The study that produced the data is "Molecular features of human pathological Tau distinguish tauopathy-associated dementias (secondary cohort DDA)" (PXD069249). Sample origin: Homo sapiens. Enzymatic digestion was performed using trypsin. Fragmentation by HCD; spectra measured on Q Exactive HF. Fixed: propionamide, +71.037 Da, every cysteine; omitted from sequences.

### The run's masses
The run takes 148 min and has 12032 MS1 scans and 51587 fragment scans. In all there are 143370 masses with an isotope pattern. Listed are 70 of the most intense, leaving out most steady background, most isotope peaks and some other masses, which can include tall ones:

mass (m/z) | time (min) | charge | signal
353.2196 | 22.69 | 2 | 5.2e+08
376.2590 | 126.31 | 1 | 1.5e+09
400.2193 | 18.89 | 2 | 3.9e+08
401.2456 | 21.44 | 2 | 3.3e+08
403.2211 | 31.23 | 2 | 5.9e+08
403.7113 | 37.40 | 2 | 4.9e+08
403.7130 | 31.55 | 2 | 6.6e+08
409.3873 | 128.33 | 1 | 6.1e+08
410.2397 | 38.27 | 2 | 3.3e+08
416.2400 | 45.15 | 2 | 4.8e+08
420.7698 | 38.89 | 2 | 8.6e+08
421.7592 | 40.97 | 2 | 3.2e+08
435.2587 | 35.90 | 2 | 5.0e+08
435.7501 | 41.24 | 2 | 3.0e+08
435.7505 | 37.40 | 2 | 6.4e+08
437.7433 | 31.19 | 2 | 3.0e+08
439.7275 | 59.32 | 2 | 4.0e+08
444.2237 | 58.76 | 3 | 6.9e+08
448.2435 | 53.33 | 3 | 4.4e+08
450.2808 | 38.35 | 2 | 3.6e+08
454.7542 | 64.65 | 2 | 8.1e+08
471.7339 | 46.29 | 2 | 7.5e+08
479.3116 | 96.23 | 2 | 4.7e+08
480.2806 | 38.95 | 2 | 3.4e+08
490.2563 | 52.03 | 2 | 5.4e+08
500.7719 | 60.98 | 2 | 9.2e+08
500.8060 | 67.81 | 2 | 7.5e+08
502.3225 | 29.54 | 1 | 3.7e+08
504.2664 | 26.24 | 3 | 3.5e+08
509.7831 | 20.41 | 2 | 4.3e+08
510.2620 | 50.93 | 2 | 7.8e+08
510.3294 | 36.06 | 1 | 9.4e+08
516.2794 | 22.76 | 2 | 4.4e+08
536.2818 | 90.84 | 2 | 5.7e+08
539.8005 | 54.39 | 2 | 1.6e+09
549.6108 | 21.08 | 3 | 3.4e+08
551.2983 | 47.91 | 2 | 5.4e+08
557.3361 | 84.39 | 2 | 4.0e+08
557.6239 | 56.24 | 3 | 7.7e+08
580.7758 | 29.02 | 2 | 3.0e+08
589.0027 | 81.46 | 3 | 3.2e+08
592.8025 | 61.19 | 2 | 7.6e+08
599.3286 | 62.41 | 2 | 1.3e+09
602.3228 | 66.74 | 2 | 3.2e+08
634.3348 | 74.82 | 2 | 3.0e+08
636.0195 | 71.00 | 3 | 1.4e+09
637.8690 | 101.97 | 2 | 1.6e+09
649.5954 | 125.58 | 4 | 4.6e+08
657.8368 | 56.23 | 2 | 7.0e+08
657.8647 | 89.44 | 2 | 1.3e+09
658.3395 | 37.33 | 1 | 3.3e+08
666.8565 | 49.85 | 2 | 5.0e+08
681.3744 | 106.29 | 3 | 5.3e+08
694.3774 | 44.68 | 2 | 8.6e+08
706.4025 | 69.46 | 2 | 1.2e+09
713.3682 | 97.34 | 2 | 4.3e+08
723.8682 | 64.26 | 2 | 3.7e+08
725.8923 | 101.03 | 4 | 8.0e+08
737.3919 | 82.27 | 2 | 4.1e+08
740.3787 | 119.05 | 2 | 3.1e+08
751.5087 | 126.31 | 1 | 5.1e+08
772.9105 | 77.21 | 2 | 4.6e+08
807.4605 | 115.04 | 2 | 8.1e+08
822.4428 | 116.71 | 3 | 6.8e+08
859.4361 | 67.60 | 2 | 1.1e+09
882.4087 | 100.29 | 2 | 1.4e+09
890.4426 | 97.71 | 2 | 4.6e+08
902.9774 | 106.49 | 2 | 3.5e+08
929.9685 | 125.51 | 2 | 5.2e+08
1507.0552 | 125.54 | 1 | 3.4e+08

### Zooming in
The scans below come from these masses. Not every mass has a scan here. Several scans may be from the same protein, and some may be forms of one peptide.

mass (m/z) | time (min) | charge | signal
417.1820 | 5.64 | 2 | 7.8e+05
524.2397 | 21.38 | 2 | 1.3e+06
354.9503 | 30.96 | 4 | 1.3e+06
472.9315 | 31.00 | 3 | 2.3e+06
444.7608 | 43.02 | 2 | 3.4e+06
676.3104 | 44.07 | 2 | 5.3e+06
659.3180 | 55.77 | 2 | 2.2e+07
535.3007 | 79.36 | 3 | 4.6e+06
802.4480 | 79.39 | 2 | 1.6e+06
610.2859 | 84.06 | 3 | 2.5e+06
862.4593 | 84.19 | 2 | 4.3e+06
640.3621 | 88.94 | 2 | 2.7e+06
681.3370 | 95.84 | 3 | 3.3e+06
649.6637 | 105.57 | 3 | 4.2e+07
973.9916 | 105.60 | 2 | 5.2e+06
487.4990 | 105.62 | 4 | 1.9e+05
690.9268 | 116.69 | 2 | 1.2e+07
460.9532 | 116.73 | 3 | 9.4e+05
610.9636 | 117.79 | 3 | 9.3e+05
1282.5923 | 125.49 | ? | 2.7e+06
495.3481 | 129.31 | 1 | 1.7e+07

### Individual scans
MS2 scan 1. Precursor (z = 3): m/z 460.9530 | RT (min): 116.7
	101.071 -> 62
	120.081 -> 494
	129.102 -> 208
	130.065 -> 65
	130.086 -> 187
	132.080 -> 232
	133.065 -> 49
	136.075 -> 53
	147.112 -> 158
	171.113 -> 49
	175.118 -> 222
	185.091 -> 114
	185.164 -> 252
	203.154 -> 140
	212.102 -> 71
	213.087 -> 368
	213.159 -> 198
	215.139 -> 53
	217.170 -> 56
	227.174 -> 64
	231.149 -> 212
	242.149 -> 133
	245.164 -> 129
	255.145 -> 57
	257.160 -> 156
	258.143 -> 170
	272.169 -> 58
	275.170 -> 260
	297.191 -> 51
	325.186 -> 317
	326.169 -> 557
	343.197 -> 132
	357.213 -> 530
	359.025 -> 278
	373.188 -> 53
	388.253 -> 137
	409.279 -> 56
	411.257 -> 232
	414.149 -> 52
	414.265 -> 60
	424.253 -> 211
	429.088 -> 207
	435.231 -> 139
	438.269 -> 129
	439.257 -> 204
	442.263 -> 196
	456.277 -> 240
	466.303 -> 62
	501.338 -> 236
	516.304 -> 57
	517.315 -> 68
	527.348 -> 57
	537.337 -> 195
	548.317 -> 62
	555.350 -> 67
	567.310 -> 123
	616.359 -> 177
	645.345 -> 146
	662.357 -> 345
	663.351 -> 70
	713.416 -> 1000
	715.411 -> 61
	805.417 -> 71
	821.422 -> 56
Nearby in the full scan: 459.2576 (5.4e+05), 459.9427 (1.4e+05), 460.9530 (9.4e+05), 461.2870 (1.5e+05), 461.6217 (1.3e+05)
Best hit: VLGATLLPDLIQK
Match confidence: 0.99
From: Puromycin-sensitive aminopeptidase (NPEPPS, P55786)
What each peak is: 101.071: immonium Q, 129.102: y1-18, 130.086: y1-17, 147.112: y1, 185.164: a2, 213.159: b2, 242.149: internal LGA, 257.160: y2-18, 258.143: y2-17, 275.170: y2, 326.169: internal LPD, 343.197: internal LGAT, 357.213: y6(2+), 388.253: y3, 424.253: b5-18, 439.257: internal LLPD, 442.263: b5, 501.338: y4, 537.337: b6-18, 555.350: b6, 567.310: internal PDLIQ, 616.359: y5, 713.416: y6

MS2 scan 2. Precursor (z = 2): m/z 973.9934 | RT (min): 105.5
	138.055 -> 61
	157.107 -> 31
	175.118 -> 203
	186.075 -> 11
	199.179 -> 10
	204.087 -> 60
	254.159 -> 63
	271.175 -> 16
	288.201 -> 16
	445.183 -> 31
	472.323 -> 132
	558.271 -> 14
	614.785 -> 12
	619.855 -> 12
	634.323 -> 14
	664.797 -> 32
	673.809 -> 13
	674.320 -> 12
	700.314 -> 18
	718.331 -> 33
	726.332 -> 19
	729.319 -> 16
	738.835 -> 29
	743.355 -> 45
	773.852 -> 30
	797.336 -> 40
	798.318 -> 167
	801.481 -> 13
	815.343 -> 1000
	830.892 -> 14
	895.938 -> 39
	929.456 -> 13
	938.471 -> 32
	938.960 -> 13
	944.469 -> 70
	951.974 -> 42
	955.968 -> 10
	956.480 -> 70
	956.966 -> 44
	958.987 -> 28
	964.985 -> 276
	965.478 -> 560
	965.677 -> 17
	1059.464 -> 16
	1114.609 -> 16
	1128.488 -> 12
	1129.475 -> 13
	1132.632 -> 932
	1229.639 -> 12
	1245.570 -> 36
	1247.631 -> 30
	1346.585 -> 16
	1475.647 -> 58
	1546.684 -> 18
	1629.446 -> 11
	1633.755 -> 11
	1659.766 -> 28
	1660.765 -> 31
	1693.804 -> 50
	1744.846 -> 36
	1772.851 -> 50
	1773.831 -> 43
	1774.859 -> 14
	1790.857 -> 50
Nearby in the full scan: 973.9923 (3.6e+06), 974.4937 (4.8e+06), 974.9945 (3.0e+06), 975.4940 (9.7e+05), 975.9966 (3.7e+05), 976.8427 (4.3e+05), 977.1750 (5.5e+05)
Best hit: RPSANCDPFSVTEALIR
Match confidence: 0.99
From: Glutamine synthetase (GLUL, P15104)
What each peak is: 157.107: y1-18, 175.118: y1, 254.159: b2, 271.175: y2-17, 288.201: y2, 472.323: y4, 664.797: b12-18(2+), 673.809: b12(2+), 700.314: b6, 729.319: b13-18(2+), 773.852: b14(2+), 797.336: b7-18, 798.318: b7-17, 801.481: y7, 815.343: b7, 895.938: y16(2+), 964.985: parent-18(2+), 965.478: parent-17(2+), 1059.464: b9, 1114.609: y10-18, 1128.488: b10-18, 1129.475: b10-17, 1132.632: y10, 1229.639: y11-18, 1245.570: b11, 1475.647: b13, 1546.684: b14, 1659.766: b15, 1660.765: b15 iso1, 1693.804: y15, 1772.851: b16, 1773.831: y16-17, 1790.857: y16

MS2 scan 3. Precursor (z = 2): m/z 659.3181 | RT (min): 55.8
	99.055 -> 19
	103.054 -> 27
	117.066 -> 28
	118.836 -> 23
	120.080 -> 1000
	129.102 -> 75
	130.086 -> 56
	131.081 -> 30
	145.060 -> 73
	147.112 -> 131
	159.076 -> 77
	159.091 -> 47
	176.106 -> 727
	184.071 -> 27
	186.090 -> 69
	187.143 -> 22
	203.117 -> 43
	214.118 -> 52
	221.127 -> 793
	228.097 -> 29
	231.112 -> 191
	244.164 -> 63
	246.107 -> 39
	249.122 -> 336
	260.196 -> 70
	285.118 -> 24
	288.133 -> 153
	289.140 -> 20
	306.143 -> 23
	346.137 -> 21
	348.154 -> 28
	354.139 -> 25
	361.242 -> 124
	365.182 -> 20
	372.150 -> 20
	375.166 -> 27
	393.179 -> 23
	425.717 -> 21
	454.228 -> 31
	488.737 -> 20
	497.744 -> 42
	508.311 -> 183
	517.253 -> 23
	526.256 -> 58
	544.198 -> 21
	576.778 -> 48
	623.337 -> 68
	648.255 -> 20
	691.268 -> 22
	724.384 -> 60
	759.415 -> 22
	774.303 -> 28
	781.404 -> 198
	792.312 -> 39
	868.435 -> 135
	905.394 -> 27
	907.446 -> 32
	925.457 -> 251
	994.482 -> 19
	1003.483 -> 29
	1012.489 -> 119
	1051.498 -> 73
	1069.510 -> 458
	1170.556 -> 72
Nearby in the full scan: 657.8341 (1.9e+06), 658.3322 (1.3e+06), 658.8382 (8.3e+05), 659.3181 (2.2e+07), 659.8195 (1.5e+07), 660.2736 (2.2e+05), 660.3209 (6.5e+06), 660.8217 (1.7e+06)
Best hit: FTGSLKEELLK + an iron(III) ion in place of three protons (+52.911 Da) (site open)
Match confidence: 0.60
Close rivals: FTGLSKEELLK plus an iron(III) ion in place of three protons (+52.911 Da), site not determined, 0.10
These differ by one swap of neighbours.
What each peak is for the leading candidate: 117.066: internal GS-28, 120.080: immonium F, 129.102: y1-18, 130.086: y1-17, 131.081: internal TG-28, 145.060: internal GS, 147.112: y1, 159.076: internal TG, 221.127: a2, 228.097: internal TGS-18, 231.112: b2-18, 246.107: internal TGS, 249.122: b2, 260.196: y2, 288.133: b3-18, 306.143: b3, 365.182: a4, 375.166: b4-18, 393.179: b4, 454.228: y7-18(2+), 497.744: y8-18(2+), 526.256: y9-18(2+), 576.778: y10-18(2+), 907.446: y7-18, 925.457: y7, 994.482: y8-18, 1012.489: y8, 1051.498: y9-18, 1069.510: y9, 1170.556: y10

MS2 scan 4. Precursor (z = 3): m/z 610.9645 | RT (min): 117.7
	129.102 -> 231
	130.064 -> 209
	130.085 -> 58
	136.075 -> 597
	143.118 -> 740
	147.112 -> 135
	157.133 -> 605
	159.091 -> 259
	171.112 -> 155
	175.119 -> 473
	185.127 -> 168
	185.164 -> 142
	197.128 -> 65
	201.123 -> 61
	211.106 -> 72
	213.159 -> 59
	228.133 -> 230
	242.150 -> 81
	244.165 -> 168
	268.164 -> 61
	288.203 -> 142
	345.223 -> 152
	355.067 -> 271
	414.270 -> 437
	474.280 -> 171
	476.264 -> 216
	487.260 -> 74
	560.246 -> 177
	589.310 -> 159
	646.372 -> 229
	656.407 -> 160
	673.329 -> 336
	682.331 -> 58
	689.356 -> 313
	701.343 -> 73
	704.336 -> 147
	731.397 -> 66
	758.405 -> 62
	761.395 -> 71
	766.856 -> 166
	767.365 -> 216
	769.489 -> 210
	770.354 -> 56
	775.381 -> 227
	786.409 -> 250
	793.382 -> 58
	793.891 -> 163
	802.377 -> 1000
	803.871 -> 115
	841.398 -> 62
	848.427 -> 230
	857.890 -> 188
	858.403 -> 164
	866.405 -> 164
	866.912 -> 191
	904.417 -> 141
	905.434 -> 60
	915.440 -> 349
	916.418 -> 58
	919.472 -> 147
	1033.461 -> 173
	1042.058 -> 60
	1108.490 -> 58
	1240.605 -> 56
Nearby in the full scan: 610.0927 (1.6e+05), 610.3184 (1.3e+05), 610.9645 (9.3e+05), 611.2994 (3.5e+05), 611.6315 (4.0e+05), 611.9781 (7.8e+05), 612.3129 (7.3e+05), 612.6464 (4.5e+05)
Best hit: VQAMYIWIDGTGEGLR and a sodium ion in place of a proton (+21.982 Da), position not fixed by the fragments
Match confidence: 0.90
From: Glutamine synthetase (GLUL, P15104)
What each peak is: 136.075: immonium Y, 159.091: immonium W, 175.119: y1, 211.106: b2-17, 228.133: b2, 288.203: y2, 345.223: y3, 689.356: y7, 701.343: y12(2+), 766.856: y13(2+), 793.382: y14-18(2+), 802.377: y14(2+), 857.890: y15-17(2+), 866.405: y15(2+), 866.912: y15(2+) iso1, 1108.490: y10-17

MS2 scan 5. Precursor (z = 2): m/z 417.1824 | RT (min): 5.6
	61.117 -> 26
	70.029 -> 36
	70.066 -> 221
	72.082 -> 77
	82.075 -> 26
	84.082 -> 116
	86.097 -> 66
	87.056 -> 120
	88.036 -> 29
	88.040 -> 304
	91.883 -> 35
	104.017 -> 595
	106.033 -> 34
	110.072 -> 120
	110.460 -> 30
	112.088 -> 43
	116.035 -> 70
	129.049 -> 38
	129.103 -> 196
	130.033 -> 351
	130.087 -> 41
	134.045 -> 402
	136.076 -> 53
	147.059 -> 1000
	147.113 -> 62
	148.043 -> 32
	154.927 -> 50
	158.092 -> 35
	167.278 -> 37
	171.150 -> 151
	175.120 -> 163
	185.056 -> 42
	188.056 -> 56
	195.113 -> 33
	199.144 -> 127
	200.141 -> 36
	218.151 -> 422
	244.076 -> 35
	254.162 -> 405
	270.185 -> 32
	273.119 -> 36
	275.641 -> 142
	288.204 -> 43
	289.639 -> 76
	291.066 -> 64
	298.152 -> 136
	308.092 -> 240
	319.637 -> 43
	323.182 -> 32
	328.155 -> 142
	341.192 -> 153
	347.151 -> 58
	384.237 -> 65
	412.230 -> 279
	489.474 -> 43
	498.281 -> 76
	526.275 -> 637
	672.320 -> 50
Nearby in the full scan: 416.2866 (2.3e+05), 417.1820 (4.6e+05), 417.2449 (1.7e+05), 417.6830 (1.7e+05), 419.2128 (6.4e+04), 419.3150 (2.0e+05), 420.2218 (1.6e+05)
Best hit: RPSANCD
Match confidence: 0.95
From: Glutamine synthetase (GLUL, P15104)
What each peak is: 70.066: immonium P, 87.056: immonium N, 88.040: immonium D, 112.088: immonium R-17, 116.035: y1-18, 134.045: y1, 254.162: b2, 273.119: internal SAN, 308.092: y2, 323.182: b3-18, 341.192: b3, 384.237: a4, 412.230: b4, 498.281: a5, 526.275: b5

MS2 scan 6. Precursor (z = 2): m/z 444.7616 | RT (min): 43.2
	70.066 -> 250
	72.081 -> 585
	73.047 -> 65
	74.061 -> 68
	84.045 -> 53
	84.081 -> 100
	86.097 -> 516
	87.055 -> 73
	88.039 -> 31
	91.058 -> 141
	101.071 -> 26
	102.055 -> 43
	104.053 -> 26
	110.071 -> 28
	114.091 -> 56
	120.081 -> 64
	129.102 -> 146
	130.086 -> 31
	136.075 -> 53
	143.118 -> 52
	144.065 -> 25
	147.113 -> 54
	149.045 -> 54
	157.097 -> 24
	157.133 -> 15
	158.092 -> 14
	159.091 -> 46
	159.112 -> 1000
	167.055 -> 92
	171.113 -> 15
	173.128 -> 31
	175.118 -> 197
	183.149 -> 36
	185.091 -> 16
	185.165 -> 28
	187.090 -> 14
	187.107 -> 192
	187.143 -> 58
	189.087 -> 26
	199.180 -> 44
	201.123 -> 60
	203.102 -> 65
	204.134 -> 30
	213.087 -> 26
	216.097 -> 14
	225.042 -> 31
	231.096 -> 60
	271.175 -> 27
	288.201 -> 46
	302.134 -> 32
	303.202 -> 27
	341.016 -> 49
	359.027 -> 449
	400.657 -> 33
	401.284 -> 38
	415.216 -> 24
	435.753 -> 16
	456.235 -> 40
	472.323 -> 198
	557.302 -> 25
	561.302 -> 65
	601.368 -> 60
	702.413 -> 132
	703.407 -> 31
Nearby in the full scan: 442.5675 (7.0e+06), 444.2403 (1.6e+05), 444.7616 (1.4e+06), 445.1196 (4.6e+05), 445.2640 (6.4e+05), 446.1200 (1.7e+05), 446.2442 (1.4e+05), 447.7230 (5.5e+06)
Relative to scan 2, the neutral mass is about 1058.46 Da lighter. Recurring here: scan 2's y1, y2 and y4. Moved by the same mass: scan 2's b11 to 187.107 (b2 here).
Best hit: SVTEALIR
Match confidence: 0.99
From: Glutamine synthetase (GLUL, P15104)
What each peak is: 72.081: immonium V, 74.061: immonium T, 84.045: immonium E-18, 86.097: immonium L/I, 102.055: immonium E, 158.092: y1-17, 159.112: a2, 173.128: internal VT-28, 175.118: y1, 187.107: b2, 201.123: internal VT, 203.102: internal TE-28, 213.087: internal TE-18, 231.096: internal TE, 271.175: y2-17, 288.201: y2, 302.134: internal TEA, 401.284: y3, 415.216: internal TEAL, 435.753: parent-18(2+), 472.323: y4, 601.368: y5, 702.413: y6

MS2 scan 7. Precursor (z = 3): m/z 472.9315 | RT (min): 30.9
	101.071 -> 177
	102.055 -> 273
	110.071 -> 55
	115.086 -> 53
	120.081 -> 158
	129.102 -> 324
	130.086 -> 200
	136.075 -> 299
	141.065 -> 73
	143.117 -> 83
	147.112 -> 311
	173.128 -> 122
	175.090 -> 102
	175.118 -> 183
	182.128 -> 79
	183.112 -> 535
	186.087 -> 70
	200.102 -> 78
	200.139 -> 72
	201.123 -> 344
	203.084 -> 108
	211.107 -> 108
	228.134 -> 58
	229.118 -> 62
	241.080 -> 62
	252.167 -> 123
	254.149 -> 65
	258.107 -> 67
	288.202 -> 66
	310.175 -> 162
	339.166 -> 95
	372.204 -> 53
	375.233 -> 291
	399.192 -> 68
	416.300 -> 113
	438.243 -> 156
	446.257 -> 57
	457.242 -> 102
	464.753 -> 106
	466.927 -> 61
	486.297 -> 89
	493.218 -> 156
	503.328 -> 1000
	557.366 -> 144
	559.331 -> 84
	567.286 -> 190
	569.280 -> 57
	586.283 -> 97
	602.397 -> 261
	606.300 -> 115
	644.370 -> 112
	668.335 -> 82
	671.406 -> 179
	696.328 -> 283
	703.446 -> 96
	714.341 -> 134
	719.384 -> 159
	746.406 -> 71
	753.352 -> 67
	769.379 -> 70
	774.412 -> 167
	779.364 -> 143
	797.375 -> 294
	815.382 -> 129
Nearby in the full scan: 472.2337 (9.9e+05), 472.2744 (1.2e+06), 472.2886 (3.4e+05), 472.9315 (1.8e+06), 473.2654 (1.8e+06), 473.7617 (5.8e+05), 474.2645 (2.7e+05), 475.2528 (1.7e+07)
Best hit: EGIREETVSLRK
Match confidence: 0.99
From: Proteasome subunit beta type-1 (PSMB1, P20618)
What each peak is: 102.055: a1, 129.102: y1-18, 130.086: y1-17, 147.112: y1, 173.128: internal TV-28, 183.112: internal TV-18, 200.139: y3-17(2+), 201.123: internal TV, 252.167: y4(2+), 399.192: b7-18(2+), 416.300: y3, 438.243: b4-18, 466.927: parent-18(3+), 486.297: y4-17, 503.328: y4, 567.286: b5-18, 602.397: y5, 644.370: y11(2+), 696.328: b6-18, 703.446: y6, 714.341: b6, 797.375: b7-18, 815.382: b7

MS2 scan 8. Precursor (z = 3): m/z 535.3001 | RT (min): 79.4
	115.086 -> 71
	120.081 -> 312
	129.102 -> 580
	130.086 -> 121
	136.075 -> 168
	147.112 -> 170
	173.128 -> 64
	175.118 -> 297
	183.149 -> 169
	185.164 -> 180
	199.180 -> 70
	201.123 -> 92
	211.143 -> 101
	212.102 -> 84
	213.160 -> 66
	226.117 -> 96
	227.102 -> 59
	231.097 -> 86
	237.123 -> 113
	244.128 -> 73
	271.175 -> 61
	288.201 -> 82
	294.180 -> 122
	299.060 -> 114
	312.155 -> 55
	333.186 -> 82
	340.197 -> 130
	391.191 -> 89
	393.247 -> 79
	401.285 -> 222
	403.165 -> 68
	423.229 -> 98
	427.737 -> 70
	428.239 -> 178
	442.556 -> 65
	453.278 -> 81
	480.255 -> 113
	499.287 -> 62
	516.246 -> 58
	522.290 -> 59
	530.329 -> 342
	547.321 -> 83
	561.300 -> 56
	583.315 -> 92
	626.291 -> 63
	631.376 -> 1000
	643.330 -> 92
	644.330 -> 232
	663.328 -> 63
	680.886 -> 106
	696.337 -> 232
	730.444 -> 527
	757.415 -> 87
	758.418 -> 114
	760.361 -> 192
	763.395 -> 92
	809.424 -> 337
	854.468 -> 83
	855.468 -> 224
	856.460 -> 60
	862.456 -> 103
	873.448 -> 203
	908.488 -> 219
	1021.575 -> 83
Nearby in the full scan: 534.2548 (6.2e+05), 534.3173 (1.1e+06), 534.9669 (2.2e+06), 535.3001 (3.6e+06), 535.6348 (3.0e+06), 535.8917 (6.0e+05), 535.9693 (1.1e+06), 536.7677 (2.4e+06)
Best hit: KDPNKLVLCEVFK
Match confidence: 0.99
From: Glutamine synthetase (GLUL, P15104)
What each peak is: 120.081: immonium F, 129.102: y1-18, 130.086: y1-17, 147.112: y1, 226.117: b2-18, 227.102: b2-17, 244.128: b2, 294.180: y2, 340.197: internal PNK, 393.247: y3, 403.165: internal CEV, 453.278: internal PNKL, 516.246: internal VLCE, 522.290: y4, 583.315: b5, 680.886: y11(2+), 696.337: y5, 809.424: y6, 908.488: y7, 1021.575: y8

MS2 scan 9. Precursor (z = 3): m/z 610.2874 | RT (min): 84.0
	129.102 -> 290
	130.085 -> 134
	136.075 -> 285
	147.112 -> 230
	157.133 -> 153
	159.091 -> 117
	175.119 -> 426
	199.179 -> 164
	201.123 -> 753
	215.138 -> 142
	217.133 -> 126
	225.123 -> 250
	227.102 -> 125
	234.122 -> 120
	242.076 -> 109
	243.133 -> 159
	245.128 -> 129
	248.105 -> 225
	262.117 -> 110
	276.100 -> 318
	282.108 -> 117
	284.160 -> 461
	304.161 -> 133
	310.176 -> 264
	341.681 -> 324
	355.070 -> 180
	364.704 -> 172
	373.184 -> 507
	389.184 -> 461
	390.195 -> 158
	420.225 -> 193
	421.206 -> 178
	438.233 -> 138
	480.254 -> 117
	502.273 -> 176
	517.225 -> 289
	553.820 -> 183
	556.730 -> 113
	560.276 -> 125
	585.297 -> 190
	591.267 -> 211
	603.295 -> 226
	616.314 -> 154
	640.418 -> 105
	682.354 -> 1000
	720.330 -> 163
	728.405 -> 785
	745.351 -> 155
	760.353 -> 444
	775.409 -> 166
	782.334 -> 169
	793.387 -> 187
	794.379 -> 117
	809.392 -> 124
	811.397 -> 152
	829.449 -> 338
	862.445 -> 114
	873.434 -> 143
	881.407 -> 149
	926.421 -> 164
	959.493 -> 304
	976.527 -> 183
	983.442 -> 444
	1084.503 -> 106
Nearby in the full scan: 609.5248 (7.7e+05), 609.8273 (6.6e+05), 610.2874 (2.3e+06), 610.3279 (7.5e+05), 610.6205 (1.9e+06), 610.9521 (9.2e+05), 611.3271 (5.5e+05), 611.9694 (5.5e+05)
Best hit: TCLLNETGDEPFQYK
Match confidence: 0.99
From: Glutamine synthetase (GLUL, P15104)
What each peak is: 129.102: y1-18, 130.085: y1-17, 136.075: immonium Y, 147.112: y1, 248.105: a2, 276.100: b2, 310.176: y2, 341.681: y5(2+), 373.184: internal PFQ, 389.184: b3, 420.225: y3-18, 421.206: y3-17, 438.233: y3, 502.273: b4, 585.297: y4, 616.314: b5, 682.354: y5, 745.351: b6, 793.387: y6-18, 811.397: y6, 926.421: y7, 983.442: y8, 1084.503: y9

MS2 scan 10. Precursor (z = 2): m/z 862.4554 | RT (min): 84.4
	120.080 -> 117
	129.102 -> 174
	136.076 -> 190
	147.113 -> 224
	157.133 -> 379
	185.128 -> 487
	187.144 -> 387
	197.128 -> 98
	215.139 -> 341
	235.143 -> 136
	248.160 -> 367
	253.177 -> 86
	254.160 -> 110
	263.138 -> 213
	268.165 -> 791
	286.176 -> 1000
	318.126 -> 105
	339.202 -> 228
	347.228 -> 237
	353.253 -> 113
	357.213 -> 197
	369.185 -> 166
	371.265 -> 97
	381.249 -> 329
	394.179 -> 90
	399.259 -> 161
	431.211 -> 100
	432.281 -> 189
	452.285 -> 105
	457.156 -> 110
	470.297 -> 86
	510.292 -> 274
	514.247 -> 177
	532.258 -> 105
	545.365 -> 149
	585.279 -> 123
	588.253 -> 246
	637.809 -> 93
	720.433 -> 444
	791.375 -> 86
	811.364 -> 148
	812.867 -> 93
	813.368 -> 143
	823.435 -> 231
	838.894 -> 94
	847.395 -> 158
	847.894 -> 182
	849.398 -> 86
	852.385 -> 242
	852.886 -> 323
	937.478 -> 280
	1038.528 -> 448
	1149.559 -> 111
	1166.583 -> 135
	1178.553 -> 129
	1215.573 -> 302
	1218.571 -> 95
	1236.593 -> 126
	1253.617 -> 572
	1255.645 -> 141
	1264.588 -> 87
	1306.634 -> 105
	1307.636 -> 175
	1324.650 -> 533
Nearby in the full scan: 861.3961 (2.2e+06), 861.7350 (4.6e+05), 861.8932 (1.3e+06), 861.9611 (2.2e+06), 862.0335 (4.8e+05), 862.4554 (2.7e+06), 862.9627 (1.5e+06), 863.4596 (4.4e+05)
Best hit: LTAFDRTNTESAKIR at M+1
Match confidence: 0.35
From: Rabenosyn-5 (RBSN, Q9H1K0), if the peptide is right
What each peak is: 120.080: immonium F, 187.144: a2, 197.128: b2-18, 215.139: b2, 268.165: b3-18, 286.176: b3, 1149.559: b10, 1218.571: b11-18, 1236.593: b11, 1307.636: b12

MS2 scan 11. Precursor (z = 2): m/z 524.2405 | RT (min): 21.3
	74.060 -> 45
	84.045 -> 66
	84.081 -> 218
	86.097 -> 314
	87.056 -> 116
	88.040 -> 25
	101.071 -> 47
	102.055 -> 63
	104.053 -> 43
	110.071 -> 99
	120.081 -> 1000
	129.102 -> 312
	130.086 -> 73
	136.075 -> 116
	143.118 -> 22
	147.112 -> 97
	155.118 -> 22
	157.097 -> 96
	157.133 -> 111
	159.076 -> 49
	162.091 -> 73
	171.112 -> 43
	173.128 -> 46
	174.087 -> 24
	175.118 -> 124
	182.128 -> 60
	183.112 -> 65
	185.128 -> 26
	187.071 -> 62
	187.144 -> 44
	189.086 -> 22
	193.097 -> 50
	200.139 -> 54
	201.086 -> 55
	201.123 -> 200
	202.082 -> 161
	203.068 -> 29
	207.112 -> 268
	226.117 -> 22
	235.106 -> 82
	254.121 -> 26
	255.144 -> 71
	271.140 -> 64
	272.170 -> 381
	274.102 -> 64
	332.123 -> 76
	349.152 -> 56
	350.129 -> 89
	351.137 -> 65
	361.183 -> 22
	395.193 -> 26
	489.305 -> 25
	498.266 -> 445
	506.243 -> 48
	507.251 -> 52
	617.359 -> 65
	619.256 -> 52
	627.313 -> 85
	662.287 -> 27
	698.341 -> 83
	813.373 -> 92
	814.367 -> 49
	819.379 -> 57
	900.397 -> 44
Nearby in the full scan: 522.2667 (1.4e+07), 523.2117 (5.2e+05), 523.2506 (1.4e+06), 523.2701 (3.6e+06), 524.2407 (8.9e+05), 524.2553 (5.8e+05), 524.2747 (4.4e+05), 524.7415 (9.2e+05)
Best hit: FSN[+0.9840]AEPEPR
Match confidence: 0.99
From: Septin-8 (SEPTIN8, Q92599)
What each peak is: 84.045: immonium E-18, 102.055: immonium E, 120.081: immonium F, 159.076: internal N[+0.9840]A-28, 175.118: y1, 187.071: internal N[+0.9840]A, 201.086: internal AE, 207.112: a2, 235.106: b2, 255.144: y2-17, 272.170: y2, 274.102: internal SN[+0.9840]A, 332.123: b3-18, 350.129: b3, 498.266: y4, 627.313: y5, 698.341: y6, 813.373: y7, 900.397: y8

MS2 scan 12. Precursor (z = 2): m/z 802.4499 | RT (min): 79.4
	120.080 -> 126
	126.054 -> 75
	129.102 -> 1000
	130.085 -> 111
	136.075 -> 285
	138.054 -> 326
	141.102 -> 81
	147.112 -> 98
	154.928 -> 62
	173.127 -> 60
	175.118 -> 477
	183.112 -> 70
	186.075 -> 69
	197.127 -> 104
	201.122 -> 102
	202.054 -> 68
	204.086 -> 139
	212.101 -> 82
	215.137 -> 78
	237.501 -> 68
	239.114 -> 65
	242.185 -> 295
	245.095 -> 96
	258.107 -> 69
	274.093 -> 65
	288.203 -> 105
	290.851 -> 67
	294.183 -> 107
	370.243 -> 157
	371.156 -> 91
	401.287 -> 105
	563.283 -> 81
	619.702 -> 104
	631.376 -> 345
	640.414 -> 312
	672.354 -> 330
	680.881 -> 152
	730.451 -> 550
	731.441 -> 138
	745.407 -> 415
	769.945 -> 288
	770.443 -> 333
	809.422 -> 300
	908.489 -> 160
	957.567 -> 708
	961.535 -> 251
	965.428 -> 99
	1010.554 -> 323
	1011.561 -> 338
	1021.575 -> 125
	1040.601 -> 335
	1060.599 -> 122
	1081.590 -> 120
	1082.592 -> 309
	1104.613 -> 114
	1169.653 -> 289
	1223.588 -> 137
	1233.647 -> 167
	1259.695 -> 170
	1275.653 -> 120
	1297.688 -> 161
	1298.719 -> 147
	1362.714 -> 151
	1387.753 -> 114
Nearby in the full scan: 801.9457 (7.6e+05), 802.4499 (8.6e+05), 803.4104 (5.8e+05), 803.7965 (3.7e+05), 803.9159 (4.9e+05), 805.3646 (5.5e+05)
The same neutral mass as scan 8, at another charge and at about the same time. Recurring here: scan 8's y1, y2, y6, y7, y8 and y11(2+).
Best hit: KDPNKLVLCEVFK
Match confidence: 0.90
From: Glutamine synthetase (GLUL, P15104)
What each peak is: 120.080: immonium F, 129.102: y1-18, 130.085: y1-17, 147.112: y1, 294.183: y2, 680.881: y11(2+), 809.422: y6, 908.489: y7, 1021.575: y8, 1082.592: b9
Likely also present: LKQEM[+15.9949]GGIVTELIR (2+, m/z 801.95): 175.118: y1, 242.185: b2, 288.203: y2, 370.243: b3, 401.287: y3, 631.376: y5, 957.567: y9, 1104.613: y10, 1233.647: y11

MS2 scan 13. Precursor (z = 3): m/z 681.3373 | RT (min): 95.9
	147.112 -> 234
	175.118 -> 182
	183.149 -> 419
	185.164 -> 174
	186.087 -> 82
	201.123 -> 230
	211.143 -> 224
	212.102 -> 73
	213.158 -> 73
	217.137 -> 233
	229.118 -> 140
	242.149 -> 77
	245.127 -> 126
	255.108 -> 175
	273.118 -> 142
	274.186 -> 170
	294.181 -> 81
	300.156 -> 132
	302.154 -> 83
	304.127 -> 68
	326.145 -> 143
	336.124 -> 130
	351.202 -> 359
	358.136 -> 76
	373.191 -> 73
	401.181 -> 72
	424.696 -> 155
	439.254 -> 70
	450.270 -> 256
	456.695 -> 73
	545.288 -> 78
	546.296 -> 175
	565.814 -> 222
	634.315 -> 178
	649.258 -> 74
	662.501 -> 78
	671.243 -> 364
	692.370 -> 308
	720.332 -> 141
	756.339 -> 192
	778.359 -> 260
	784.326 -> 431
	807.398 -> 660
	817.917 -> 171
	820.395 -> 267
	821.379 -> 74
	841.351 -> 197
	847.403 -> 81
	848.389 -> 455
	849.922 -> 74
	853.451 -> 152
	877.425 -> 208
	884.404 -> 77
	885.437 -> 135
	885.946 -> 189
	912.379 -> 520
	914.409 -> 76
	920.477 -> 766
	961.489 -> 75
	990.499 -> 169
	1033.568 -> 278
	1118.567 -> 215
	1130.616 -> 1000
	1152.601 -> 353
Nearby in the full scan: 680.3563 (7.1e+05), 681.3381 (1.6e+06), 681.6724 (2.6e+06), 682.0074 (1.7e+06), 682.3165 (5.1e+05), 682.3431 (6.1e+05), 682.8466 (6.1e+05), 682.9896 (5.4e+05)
Best hit: none found

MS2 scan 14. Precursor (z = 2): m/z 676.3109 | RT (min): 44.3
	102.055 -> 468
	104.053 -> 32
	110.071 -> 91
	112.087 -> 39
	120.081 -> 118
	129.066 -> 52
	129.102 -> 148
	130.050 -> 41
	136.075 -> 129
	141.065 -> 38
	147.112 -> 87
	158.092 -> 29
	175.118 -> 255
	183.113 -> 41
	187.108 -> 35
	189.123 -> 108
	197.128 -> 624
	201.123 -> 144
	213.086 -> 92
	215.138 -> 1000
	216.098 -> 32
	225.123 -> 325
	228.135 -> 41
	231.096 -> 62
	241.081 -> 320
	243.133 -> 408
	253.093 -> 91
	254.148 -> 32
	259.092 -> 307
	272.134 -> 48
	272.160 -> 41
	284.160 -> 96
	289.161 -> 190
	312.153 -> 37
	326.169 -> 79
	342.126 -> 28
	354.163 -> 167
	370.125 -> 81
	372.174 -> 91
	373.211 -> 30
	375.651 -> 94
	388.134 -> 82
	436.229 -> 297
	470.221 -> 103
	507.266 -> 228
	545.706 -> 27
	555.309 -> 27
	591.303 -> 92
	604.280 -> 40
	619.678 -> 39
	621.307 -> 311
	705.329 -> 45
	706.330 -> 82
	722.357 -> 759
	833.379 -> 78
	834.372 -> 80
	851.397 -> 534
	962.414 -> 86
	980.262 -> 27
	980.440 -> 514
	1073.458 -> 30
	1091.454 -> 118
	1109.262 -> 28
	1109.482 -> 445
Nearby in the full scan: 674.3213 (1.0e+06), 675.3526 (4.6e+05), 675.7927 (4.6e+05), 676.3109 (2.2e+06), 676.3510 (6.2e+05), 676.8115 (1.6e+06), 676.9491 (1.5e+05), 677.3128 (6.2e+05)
Best hit: ELEEETNAFNR
Match confidence: 0.99
From: Septin-8 (SEPTIN8, Q92599)
What each peak is: 102.055: a1, 112.087: immonium R-17, 120.081: immonium F, 158.092: y1-17, 175.118: y1, 213.086: internal ET-18, 215.138: a2, 216.098: internal TN, 225.123: b2-18, 231.096: internal ET, 241.081: internal EE-18, 243.133: b2, 259.092: internal EE, 272.134: y2-17, 289.161: y2, 354.163: b3-18, 370.125: internal EEE-18, 372.174: b3, 388.134: internal EEE, 436.229: y3, 507.266: y4, 604.280: y5-17, 621.307: y5, 705.329: y6-17, 722.357: y6, 833.379: y7-18, 834.372: y7-17, 851.397: y7, 980.440: y8, 1109.482: y9

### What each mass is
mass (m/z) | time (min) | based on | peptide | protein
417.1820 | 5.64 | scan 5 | RPSANCD | GLUL
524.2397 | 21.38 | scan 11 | FSN[+0.9840]AEPEPR | SEPTIN8
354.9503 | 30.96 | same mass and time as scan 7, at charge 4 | EGIREETVSLRK | PSMB1
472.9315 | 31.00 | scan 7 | EGIREETVSLRK | PSMB1
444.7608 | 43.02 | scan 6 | SVTEALIR | GLUL
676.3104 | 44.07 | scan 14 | ELEEETNAFNR | SEPTIN8
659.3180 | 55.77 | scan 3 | FTGSLKEELLK plus an iron(III) ion in place of three protons (+52.911 Da), site not determined (uncertain) | -
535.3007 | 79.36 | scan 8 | KDPNKLVLCEVFK | GLUL
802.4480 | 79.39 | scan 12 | KDPNKLVLCEVFK | GLUL
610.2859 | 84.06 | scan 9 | TCLLNETGDEPFQYK | GLUL
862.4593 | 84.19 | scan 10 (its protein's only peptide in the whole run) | LTAFDRTNTESAKIR at M+1 (only a guess) | RBSN, if the peptide is right (rests on one peptide)
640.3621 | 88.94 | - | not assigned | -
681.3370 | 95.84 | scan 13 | not assigned | -
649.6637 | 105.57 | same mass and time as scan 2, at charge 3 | RPSANCDPFSVTEALIR | GLUL
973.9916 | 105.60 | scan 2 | RPSANCDPFSVTEALIR | GLUL
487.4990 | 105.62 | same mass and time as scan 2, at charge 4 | RPSANCDPFSVTEALIR | GLUL
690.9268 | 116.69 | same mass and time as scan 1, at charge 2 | VLGATLLPDLIQK | NPEPPS
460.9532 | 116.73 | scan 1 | VLGATLLPDLIQK | NPEPPS
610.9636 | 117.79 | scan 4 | VQAMYIWIDGTGEGLR with a sodium ion in place of a proton (+21.982 Da) (unlocalised) | GLUL
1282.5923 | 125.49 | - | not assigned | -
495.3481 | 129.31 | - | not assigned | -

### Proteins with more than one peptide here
- Scans 2, 4, 5, 6, 8, 9 and 12: 6 peptides of Glutamine synthetase (GLUL, P15104). These scans cover residues 26-41, 91-103 and 341-372 of its 373 residues.
- Scans 11 and 14: 2 peptides of Septin-8 (SEPTIN8, Q92599). These scans cover residues 9-17 and 390-400 of its 483 residues.